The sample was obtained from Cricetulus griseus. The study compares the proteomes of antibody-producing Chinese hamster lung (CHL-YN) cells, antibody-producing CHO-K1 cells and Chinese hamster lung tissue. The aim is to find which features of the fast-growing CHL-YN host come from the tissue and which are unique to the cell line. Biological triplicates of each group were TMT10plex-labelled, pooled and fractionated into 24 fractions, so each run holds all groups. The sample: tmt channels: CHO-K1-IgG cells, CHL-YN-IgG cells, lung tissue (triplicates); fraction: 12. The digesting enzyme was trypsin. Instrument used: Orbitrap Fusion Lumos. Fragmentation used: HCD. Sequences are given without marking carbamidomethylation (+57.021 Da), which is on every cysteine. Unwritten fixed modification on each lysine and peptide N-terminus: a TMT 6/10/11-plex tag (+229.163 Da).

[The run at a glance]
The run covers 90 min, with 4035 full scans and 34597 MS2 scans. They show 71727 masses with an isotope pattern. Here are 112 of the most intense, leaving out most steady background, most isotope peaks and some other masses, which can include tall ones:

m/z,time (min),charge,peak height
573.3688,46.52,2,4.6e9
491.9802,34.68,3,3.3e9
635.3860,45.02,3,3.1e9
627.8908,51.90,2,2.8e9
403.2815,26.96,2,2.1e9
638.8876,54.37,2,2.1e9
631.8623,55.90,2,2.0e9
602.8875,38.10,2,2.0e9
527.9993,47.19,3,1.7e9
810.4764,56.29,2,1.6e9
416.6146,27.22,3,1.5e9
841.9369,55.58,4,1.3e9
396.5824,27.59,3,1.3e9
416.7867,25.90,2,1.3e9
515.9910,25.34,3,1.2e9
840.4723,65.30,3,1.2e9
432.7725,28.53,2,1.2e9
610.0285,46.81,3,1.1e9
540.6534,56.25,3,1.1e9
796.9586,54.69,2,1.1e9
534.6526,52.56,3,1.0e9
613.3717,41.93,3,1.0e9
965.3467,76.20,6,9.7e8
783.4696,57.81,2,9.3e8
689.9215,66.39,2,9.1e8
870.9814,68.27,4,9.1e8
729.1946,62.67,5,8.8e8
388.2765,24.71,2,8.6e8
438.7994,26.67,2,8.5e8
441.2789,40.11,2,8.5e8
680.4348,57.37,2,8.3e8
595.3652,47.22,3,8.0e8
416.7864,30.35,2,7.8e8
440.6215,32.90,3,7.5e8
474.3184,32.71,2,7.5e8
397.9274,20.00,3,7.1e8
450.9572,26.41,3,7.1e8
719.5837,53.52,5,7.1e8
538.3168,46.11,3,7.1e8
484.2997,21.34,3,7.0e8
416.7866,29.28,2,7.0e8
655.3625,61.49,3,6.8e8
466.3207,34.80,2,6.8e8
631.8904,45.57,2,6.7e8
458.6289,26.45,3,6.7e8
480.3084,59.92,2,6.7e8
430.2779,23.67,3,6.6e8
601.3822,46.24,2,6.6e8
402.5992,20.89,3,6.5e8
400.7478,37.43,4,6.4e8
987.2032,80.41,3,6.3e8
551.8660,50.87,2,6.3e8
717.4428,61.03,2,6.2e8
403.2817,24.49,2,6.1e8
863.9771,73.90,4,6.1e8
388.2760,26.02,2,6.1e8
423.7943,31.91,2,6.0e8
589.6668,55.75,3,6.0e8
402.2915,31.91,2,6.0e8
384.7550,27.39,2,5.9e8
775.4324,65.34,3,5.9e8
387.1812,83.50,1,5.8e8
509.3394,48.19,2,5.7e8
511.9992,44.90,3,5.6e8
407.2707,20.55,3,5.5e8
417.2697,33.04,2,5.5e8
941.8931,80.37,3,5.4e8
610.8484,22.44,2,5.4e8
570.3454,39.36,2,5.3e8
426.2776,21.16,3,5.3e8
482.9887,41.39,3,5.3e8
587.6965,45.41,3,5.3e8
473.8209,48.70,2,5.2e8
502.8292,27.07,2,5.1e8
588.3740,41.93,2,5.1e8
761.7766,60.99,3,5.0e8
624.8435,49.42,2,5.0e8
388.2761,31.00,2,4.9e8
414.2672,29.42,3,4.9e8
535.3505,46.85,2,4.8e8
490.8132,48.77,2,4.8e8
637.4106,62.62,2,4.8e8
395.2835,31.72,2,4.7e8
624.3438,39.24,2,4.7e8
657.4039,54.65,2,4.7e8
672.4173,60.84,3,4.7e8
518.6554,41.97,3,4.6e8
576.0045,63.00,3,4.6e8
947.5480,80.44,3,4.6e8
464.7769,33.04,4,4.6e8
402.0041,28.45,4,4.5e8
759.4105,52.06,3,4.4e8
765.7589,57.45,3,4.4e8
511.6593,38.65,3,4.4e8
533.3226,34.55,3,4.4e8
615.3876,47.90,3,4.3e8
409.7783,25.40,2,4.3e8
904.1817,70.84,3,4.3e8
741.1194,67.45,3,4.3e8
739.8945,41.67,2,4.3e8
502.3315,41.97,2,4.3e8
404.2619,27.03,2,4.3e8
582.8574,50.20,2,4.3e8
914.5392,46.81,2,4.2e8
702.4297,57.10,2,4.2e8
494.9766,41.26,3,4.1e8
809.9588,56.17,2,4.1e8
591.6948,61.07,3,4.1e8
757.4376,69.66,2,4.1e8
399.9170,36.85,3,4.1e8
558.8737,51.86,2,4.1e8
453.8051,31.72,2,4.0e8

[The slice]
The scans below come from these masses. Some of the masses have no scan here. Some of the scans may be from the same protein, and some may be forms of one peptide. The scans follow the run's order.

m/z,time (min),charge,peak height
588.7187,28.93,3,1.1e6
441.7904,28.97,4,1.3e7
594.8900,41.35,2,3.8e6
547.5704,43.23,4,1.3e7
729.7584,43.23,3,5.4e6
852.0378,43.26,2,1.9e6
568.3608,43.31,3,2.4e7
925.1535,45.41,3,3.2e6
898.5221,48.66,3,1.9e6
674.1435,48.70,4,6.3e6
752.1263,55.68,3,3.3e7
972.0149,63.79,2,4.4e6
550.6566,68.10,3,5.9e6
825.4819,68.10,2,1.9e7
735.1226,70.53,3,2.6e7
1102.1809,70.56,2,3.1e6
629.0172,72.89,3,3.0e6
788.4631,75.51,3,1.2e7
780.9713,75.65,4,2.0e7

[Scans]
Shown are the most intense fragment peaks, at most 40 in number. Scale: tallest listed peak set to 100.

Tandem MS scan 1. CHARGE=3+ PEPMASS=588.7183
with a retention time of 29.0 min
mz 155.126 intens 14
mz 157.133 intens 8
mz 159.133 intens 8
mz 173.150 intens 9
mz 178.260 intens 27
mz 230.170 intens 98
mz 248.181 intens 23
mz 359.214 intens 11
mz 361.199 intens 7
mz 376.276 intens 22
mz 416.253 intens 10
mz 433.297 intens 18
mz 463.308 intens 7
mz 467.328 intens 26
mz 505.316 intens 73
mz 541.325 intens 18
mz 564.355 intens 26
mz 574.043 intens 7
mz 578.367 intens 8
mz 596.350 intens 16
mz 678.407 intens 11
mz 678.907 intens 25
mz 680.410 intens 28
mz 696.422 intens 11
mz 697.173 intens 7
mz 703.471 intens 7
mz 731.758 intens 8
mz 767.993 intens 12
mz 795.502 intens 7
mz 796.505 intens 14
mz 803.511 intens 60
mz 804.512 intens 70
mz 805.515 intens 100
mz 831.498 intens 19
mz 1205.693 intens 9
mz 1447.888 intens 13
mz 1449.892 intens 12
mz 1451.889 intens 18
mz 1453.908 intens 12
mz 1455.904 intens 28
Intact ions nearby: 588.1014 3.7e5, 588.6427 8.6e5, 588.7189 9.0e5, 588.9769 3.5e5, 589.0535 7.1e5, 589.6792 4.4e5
Best hit: EKDTVKK, probability 90%
Peak assignments: 230.170 intact tag; 359.214 b(1); 376.276 y(1); 416.253 b(3)++; 467.328 y(4)++; 703.471 y(6)++; 803.511 a(3); 831.498 b(3)

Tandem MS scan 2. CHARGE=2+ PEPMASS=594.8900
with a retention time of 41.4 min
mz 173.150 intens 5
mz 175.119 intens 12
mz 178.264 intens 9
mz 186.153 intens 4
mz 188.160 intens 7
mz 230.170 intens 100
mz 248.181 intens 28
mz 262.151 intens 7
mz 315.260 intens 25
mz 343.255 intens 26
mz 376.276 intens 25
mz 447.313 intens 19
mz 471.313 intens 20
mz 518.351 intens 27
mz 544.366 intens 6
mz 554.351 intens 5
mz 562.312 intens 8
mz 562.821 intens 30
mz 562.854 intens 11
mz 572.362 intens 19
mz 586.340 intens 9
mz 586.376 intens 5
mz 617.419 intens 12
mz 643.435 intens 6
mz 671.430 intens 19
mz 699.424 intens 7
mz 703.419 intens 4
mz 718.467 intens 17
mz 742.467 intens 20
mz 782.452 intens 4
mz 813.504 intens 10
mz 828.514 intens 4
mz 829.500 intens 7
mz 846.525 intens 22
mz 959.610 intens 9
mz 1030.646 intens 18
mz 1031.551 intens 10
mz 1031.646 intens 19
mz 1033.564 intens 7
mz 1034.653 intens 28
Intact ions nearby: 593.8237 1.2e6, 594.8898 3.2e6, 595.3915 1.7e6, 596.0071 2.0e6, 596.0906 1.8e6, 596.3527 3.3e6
Best hit: IQTVAAK, probability 99%
Peak assignments: 230.170 intact tag; 315.260 a(1); 343.255 b(1); 376.276 y(1); 447.313 y(2); 471.313 b(2); 518.351 y(3); 544.366 a(3); 554.351 b(3)-H2O; 572.362 b(3); 586.376 prec-NH3++; 617.419 y(4); 643.435 a(4); 671.430 b(4); 718.467 y(5); 742.467 b(5); 813.504 b(6); 828.514 y(6)-H2O; 829.500 y(6)-NH3; 846.525 y(6)

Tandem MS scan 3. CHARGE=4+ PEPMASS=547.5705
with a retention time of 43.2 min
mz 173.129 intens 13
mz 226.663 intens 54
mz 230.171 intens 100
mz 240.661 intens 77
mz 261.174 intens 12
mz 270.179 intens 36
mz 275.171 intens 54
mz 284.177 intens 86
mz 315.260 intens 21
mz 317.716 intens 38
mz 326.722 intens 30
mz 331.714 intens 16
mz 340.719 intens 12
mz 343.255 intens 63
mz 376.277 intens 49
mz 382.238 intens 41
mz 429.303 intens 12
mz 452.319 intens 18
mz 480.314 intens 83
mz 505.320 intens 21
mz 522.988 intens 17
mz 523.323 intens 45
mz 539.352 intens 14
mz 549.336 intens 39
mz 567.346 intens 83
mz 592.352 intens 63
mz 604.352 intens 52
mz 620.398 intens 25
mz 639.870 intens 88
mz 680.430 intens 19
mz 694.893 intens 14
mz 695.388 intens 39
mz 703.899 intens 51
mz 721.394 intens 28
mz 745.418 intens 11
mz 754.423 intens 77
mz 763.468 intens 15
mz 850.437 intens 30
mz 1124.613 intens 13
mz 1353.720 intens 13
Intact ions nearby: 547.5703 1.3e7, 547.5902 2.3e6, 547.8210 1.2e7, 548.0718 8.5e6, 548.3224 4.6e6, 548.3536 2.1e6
Best hit: LHSLTQAKEESEK, probability 99%
Peak assignments: 230.171 intact tag; 240.661 b(2)++; 275.171 b(3)-H2O++; 284.177 b(3)++; 315.260 a(1); 331.714 b(4)-H2O++; 340.719 b(4)++; 343.255 b(1); 376.277 y(1); 382.238 b(5)-H2O++; 429.303 internal AK; 452.319 a(2); 480.314 b(2); 505.320 y(2); 539.352 a(3); 549.336 b(3)-H2O; 567.346 b(3); 592.352 y(3); 604.352 y(6)++; 639.870 y(7)++; 680.430 b(4); 694.893 y(8)-H2O++; 695.388 y(8)-NH3++; 703.899 y(8)++; 721.394 y(4); 745.418 y(9)-H2O++; 754.423 y(9)++; 763.468 b(5)-H2O; 850.437 y(5)

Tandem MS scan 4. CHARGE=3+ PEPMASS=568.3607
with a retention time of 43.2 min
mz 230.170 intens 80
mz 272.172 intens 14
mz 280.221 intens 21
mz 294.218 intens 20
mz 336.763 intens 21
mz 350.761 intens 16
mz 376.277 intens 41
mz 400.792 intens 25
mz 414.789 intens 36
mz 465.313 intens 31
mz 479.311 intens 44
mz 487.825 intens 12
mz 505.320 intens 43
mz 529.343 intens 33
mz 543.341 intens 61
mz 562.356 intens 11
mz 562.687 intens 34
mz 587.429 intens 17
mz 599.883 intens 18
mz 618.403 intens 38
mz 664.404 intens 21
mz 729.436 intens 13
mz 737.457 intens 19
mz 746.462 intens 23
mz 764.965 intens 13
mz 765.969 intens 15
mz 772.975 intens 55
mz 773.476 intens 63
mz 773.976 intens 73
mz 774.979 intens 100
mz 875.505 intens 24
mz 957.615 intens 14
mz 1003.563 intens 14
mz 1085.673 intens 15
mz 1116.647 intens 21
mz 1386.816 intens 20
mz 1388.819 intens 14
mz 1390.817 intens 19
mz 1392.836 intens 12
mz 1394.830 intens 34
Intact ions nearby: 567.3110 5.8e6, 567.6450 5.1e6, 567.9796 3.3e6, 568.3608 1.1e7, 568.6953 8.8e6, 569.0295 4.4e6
Best hit: KLQEQLEK, probability 99%
Peak assignments: 230.170 intact tag; 294.218 b(1)++; 350.761 b(2)++; 376.277 y(1); 414.789 b(3)++; 479.311 b(4)++; 505.320 y(2); 543.341 b(5)++; 562.356 prec-H2O+++; 562.687 prec-NH3+++; 587.429 b(1); 599.883 b(6)++; 618.403 y(3); 664.404 b(7)++; 729.436 y(4)-NH3; 746.462 y(4); 875.505 y(5); 957.615 b(4); 1003.563 y(6); 1085.673 b(5); 1116.647 y(7)

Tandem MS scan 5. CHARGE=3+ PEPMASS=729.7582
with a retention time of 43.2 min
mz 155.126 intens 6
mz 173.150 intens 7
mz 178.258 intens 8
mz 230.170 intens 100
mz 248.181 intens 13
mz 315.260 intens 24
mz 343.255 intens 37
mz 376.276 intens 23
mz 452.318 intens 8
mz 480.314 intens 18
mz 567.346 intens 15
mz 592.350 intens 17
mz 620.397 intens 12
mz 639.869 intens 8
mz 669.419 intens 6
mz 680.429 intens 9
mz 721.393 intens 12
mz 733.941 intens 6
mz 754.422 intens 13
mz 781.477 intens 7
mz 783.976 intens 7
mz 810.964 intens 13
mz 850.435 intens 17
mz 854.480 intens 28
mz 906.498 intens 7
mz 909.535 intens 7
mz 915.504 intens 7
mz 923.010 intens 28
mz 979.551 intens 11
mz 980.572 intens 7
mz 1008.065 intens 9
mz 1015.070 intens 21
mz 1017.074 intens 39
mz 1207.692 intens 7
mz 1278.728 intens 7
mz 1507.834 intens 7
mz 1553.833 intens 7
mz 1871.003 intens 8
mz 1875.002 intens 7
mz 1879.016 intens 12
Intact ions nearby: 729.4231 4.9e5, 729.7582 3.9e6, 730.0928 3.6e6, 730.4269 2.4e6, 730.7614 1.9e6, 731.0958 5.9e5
The same neutral mass as scan 3, in a different charge state and at about the same time. The peaks in common include that scan's b(3), b(4), y(1), y(3), y(4), y(5), y(7)++ and y(9)++.
Best hit: LHSLTQAKEESEK, probability 99%
Peak assignments: 230.170 intact tag; 315.260 a(1); 343.255 b(1); 376.276 y(1); 452.318 a(2); 480.314 b(2); 567.346 b(3); 592.350 y(3); 639.869 y(7)++; 669.419 b(8)++; 680.429 b(4); 721.393 y(4); 733.941 b(9)++; 754.422 y(9)++; 781.477 b(5); 810.964 y(10)++; 850.435 y(5); 854.480 y(11)++; 906.498 b(12)++; 909.535 b(6); 923.010 y(12)++; 980.572 b(7); 1207.692 y(6); 1278.728 y(7); 1507.834 y(9)

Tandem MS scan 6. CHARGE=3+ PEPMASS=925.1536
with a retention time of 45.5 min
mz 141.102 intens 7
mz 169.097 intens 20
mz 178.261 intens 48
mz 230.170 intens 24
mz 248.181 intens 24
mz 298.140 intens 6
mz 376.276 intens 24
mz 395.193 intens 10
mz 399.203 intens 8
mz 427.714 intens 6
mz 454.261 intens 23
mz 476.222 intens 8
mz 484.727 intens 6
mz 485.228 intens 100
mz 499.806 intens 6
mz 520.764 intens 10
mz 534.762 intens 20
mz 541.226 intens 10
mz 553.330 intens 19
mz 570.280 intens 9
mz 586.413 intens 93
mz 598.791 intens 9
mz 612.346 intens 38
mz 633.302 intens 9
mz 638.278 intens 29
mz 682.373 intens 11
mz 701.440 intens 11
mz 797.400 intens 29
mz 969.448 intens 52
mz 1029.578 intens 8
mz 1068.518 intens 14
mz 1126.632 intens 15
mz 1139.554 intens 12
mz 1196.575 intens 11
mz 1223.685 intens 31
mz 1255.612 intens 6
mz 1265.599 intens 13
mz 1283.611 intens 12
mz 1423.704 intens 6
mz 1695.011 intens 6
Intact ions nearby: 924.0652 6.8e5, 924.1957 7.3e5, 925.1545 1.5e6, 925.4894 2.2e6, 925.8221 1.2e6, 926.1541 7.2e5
Best hit: SHVEDGDVAGSPAVPPAEQDPIK, probability 99%
Peak assignments: 141.102 internal PA-CO; 169.097 internal PA; 230.170 intact tag; 298.140 internal PAE; 376.276 y(1); 395.193 internal PPAE; 399.203 b(5)++; 427.714 b(6)++; 454.261 b(2); 476.222 b(7)-H2O++; 485.228 b(7)++; 534.762 b(8)++; 541.226 internal PAEQD; 553.330 b(3); 570.280 b(9)++; 586.413 y(3); 598.791 b(10)++; 612.346 y(9)++; 633.302 b(11)-H2O++; 638.278 internal PPAEQD; 682.373 b(4); 701.440 y(4); 797.400 b(5); 969.448 b(7); 1029.578 y(7); 1068.518 b(8); 1126.632 y(8); 1139.554 b(9); 1196.575 b(10); 1223.685 y(9); 1255.612 a(11); 1265.599 b(11)-H2O; 1283.611 b(11)

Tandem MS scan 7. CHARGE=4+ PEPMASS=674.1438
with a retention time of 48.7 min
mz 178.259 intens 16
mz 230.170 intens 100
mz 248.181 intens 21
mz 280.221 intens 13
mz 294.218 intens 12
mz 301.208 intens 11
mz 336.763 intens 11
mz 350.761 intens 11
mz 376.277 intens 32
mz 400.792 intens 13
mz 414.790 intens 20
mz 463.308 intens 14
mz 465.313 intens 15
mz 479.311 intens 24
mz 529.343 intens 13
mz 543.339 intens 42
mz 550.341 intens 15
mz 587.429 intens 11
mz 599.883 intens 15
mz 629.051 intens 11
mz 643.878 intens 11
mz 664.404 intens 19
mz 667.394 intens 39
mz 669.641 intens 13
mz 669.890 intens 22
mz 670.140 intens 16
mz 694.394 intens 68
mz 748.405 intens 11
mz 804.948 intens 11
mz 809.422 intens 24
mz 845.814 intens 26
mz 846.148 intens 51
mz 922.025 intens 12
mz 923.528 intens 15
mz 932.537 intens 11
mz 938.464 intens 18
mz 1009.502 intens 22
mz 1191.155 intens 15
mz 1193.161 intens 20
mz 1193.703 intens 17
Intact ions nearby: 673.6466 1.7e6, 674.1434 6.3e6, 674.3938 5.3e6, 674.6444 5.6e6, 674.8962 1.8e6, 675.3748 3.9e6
Relative to scan 4, the neutral mass is about 990.49 Da heavier. The peaks in common include that scan's b(1)++, b(2)++, b(3)++, b(4)++, b(5)++, b(6)++, b(7)++ and y(1).
Best hit: KLQEQLEKAEDGSSSK, probability 99%
Peak assignments: 230.170 intact tag; 294.218 b(1)++; 350.761 b(2)++; 376.277 y(1); 414.790 b(3)++; 463.308 y(2); 479.311 b(4)++; 543.339 b(5)++; 550.341 y(3); 587.429 b(1); 599.883 b(6)++; 629.051 b(10)+++; 664.404 b(7)++; 667.394 b(11)+++; 669.641 prec-H2O++++; 669.890 prec-NH3++++; 670.140 prec-NH3++++ isotope; 694.394 y(5); 748.405 y(10)++; 804.948 y(11)++; 809.422 y(6); 938.464 y(7); 1009.502 y(8)

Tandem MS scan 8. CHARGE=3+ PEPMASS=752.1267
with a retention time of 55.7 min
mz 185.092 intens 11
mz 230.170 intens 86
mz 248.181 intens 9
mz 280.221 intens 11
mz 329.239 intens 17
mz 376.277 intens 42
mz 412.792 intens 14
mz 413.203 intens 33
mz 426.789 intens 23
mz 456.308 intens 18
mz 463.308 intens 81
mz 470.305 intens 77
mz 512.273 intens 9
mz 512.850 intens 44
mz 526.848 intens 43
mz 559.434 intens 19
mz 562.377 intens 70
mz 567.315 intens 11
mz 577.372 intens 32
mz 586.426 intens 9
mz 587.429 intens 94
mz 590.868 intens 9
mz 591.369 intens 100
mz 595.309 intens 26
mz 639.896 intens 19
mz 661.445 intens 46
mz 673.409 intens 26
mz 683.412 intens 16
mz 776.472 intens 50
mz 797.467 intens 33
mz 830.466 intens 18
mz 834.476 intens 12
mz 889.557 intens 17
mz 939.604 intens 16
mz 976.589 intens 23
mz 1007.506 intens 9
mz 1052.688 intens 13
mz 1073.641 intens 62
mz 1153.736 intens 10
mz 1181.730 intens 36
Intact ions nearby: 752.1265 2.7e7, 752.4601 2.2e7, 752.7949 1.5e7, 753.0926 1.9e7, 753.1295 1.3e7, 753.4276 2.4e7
Best hit: KPPASLEPSLDVVSK, probability 99%
Peak assignments: 185.092 internal PS; 230.170 intact tag; 376.277 y(1); 413.203 internal PSLD; 426.789 b(4)++; 463.308 y(2); 470.305 b(5)++; 512.273 internal PSLDV; 526.848 b(6)++; 559.434 a(1); 562.377 y(3); 587.429 b(1); 591.369 b(7)++; 595.309 internal PPASLE; 639.896 b(8)++; 661.445 y(4); 683.412 b(9)++; 776.472 y(5); 797.467 b(11)++; 834.476 y(14)++; 889.557 y(6); 939.604 b(5); 976.589 y(7); 1052.688 b(6); 1073.641 y(8); 1153.736 a(7); 1181.730 b(7)

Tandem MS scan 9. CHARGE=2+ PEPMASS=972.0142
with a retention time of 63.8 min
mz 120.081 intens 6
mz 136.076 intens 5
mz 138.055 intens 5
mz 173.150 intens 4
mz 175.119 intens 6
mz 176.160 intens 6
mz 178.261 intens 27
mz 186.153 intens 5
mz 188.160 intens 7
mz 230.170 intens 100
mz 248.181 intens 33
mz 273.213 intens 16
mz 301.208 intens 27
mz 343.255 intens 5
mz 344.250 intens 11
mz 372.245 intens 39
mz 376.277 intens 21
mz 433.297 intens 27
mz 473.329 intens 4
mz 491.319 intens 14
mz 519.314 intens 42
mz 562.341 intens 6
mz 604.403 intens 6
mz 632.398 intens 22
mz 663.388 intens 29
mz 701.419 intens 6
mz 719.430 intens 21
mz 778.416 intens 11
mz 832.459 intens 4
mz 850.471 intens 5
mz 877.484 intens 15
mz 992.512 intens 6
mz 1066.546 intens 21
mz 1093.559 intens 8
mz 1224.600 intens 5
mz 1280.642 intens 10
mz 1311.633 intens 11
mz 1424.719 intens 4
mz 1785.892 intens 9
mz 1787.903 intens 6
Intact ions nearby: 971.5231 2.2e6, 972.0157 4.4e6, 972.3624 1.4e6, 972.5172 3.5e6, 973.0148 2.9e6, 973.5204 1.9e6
Best hit: AAFLSMTDVDTEGK, probability 99%
Peak assignments: 120.081 immonium F; 230.170 intact tag; 273.213 a(1); 301.208 b(1); 344.250 a(2); 372.245 b(2); 376.277 y(1); 433.297 y(2); 491.319 a(3); 519.314 b(3); 562.341 y(3); 604.403 a(4); 632.398 b(4); 663.388 y(4); 701.419 b(5)-H2O; 719.430 b(5); 778.416 y(5); 832.459 b(6)-H2O; 850.471 b(6); 877.484 y(6); 992.512 y(7); 1066.546 b(8); 1093.559 y(8); 1224.600 y(9); 1280.642 b(10); 1311.633 y(10); 1424.719 y(11)

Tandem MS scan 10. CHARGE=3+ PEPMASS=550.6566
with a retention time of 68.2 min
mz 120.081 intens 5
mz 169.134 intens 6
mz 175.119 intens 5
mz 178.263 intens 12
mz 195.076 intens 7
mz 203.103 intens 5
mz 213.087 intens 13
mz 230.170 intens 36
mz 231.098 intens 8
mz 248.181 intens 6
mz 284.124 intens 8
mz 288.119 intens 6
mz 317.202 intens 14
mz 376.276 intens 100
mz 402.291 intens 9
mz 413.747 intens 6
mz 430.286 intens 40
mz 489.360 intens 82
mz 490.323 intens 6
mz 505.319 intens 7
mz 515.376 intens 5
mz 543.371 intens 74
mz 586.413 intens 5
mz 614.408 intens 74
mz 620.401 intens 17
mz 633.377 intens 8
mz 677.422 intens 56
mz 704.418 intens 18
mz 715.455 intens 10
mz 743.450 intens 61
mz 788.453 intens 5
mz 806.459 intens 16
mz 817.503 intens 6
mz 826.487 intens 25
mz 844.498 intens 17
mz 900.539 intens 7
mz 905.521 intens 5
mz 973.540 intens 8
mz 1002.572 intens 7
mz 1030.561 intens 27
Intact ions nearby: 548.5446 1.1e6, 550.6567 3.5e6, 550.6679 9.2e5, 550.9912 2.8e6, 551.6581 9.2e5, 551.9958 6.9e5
Best hit: SILAETEGMLK, probability 99%
Peak assignments: 203.103 internal ET-CO; 213.087 internal ET-H2O; 230.170 intact tag; 231.098 internal ET; 288.119 internal TEG; 317.202 b(1); 376.276 y(1); 402.291 a(2); 430.286 b(2); 489.360 y(2); 515.376 a(3); 543.371 b(3); 586.413 a(4); 614.408 b(4); 620.401 y(3); 677.422 y(4); 715.455 a(5); 743.450 b(5); 788.453 y(5)-H2O; 806.459 y(5); 826.487 b(6)-H2O; 844.498 b(6); 973.540 b(7); 1002.572 a(8); 1030.561 b(8)

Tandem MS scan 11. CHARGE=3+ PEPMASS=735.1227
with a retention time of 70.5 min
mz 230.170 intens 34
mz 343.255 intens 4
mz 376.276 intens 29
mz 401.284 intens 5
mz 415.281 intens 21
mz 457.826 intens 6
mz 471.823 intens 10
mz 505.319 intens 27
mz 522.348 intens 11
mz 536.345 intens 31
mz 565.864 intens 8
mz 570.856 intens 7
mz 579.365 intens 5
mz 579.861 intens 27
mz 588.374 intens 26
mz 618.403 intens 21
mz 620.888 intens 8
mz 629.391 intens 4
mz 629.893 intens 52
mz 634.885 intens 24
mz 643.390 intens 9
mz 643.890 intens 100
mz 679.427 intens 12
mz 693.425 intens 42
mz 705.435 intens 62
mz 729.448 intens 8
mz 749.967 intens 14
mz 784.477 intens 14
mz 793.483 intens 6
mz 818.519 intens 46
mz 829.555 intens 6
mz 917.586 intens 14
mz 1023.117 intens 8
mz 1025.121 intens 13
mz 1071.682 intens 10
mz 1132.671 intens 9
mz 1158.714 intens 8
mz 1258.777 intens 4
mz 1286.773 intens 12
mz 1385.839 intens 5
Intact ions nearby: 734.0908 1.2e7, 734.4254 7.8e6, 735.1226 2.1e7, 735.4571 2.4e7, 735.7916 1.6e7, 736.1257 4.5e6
Best hit: LKELESQVLSLEK, probability 99%
Peak assignments: 230.170 intact tag; 343.255 b(1); 376.276 y(1); 415.281 b(3)++; 471.823 b(4)++; 505.319 y(2); 536.345 b(5)++; 570.856 b(6)-H2O++; 579.861 b(6)++; 618.403 y(3); 634.885 b(7)-H2O++; 643.890 b(7)++; 693.425 b(8)++; 705.435 y(4); 729.448 prec-NH3+++; 749.967 b(9)++; 784.477 b(10)-H2O++; 793.483 b(10)++; 818.519 y(5); 829.555 b(3); 917.586 y(6); 1071.682 b(5); 1132.671 y(8); 1158.714 b(6); 1258.777 a(7); 1286.773 b(7); 1385.839 b(8)

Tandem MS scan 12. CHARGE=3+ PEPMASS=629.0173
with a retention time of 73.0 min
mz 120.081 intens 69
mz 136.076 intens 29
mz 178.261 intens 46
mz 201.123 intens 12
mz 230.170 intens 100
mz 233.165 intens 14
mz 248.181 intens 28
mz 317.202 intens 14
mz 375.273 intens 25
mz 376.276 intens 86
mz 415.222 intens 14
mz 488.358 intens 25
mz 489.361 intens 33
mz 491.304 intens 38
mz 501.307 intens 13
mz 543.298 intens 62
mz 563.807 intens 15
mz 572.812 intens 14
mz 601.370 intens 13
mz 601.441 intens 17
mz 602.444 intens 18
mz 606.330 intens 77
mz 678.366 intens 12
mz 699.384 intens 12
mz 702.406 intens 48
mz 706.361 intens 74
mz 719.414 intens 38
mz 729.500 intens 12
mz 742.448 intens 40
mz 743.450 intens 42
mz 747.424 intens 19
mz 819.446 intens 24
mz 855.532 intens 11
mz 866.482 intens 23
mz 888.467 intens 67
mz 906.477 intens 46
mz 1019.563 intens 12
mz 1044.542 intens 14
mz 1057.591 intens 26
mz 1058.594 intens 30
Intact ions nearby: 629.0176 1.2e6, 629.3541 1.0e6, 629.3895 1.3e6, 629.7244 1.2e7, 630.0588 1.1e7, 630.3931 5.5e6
Best hit: SPEYLSLFIDDK, probability 99%
Peak assignments: 120.081 immonium F; 136.076 immonium Y; 201.123 internal LS; 230.170 intact tag; 317.202 b(1); 376.276 y(1); 491.304 y(2); 543.298 b(3); 606.330 y(3); 678.366 a(4); 706.361 b(4); 719.414 y(4); 819.446 b(5); 866.482 y(5); 888.467 b(6)-H2O; 906.477 b(6); 1019.563 b(7)

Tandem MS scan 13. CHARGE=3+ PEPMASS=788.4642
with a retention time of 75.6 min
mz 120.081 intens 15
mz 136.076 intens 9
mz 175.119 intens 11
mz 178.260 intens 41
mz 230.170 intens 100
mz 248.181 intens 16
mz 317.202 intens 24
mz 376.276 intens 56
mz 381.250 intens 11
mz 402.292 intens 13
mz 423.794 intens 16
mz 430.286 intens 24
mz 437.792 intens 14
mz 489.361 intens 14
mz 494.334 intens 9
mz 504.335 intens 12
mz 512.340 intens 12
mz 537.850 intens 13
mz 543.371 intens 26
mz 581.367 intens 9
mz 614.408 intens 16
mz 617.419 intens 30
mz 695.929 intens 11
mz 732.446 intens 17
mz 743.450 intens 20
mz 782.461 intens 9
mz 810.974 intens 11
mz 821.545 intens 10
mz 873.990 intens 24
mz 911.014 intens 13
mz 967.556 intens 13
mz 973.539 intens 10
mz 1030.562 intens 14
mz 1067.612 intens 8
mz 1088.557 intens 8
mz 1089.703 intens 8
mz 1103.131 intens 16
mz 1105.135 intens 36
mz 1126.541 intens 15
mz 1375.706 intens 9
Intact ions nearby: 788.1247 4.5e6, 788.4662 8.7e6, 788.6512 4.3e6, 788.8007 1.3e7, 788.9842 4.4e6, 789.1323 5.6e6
Relative to scan 10, the neutral mass is about 713.42 Da heavier. Shared peaks include that scan's b(1), b(2), b(3), b(4), b(5), b(7), b(8) and y(1).
Best hit: SILAETEGMLKDLQK, probability 99%
Peak assignments: 230.170 intact tag; 317.202 b(1); 376.276 y(1); 402.292 a(2); 430.286 b(2); 504.335 y(2); 543.371 b(3); 614.408 b(4); 617.419 y(3); 695.929 y(8)++; 732.446 y(4); 743.450 b(5); 782.461 prec-H2O+++; 810.974 y(10)++; 873.990 b(12)++; 911.014 y(12)++; 967.556 y(13)++; 973.539 b(7); 1030.562 b(8); 1089.703 y(5)

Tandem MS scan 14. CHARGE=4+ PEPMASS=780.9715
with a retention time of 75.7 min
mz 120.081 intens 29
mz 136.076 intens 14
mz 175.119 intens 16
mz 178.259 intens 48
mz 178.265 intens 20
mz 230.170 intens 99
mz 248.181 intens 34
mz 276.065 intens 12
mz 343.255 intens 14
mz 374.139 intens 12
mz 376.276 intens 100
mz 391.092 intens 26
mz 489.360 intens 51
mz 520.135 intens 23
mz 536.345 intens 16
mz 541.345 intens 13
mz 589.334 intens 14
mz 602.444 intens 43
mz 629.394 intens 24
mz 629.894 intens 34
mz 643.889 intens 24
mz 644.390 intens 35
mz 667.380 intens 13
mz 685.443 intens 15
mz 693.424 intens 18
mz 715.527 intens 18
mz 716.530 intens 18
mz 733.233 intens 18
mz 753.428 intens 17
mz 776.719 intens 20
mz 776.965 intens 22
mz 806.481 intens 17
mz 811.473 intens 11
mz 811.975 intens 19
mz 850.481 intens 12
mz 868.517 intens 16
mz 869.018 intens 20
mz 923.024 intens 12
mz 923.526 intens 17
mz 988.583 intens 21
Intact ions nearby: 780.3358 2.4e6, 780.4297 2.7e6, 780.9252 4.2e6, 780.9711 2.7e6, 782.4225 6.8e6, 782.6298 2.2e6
Best hit: LKELESQVLSLEKETSELK isolated at M+1, probability 90%
Peak assignments: 230.170 intact tag; 343.255 b(1); 376.276 y(1); 489.360 y(2); 536.345 b(5)++; 643.889 b(7)++; 644.390 b(7)++ isotope; 693.424 b(8)++; 806.481 y(5); 811.473 y(10)++; 811.975 y(10)++ isotope

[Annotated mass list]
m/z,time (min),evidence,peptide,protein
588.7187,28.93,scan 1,EKDTVKK,Rrbp1
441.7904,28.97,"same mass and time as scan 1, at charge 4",EKDTVKK,Rrbp1
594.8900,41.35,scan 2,IQTVAAK,Cul3
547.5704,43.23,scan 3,LHSLTQAKEESEK,Rrbp1
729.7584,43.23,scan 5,LHSLTQAKEESEK,Rrbp1
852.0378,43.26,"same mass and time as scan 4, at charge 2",KLQEQLEK,Rrbp1
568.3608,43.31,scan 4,KLQEQLEK,Rrbp1
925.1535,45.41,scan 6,SHVEDGDVAGSPAVPPAEQDPIK,Rrbp1
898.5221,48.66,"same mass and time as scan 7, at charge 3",KLQEQLEKAEDGSSSK,Rrbp1
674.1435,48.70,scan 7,KLQEQLEKAEDGSSSK,Rrbp1
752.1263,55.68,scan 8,KPPASLEPSLDVVSK,Rrbp1
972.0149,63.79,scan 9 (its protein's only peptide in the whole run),AAFLSMTDVDTEGK,Sftpd (rests on one peptide)
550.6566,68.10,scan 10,SILAETEGMLK,Rrbp1
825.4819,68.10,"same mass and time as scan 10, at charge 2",SILAETEGMLK,Rrbp1
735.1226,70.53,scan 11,LKELESQVLSLEK,Rrbp1
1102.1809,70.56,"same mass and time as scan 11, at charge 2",LKELESQVLSLEK,Rrbp1
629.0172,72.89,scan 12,SPEYLSLFIDDK,Cul3
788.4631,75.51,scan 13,SILAETEGMLKDLQK,Rrbp1
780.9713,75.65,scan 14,LKELESQVLSLEKETSELK isolated at M+1,Rrbp1

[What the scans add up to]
- Scans 1, 3, 4, 5, 6, 7, 8, 10, 11, 13 and 14: 10 peptides of Ribosome-binding protein 1 (Rrbp1, A0A9J7G634). These scans cover residues 1108-1126, 1161-1173, 1218-1232, 1252-1266, 1382-1404 and 1500-1521 of its 1526 residues.
- Scans 2 and 12: 2 peptides of Cullin-3 (Cul3, A0A8C2MSD2). These scans cover residues 384-395 and 674-680 of its 768 residues.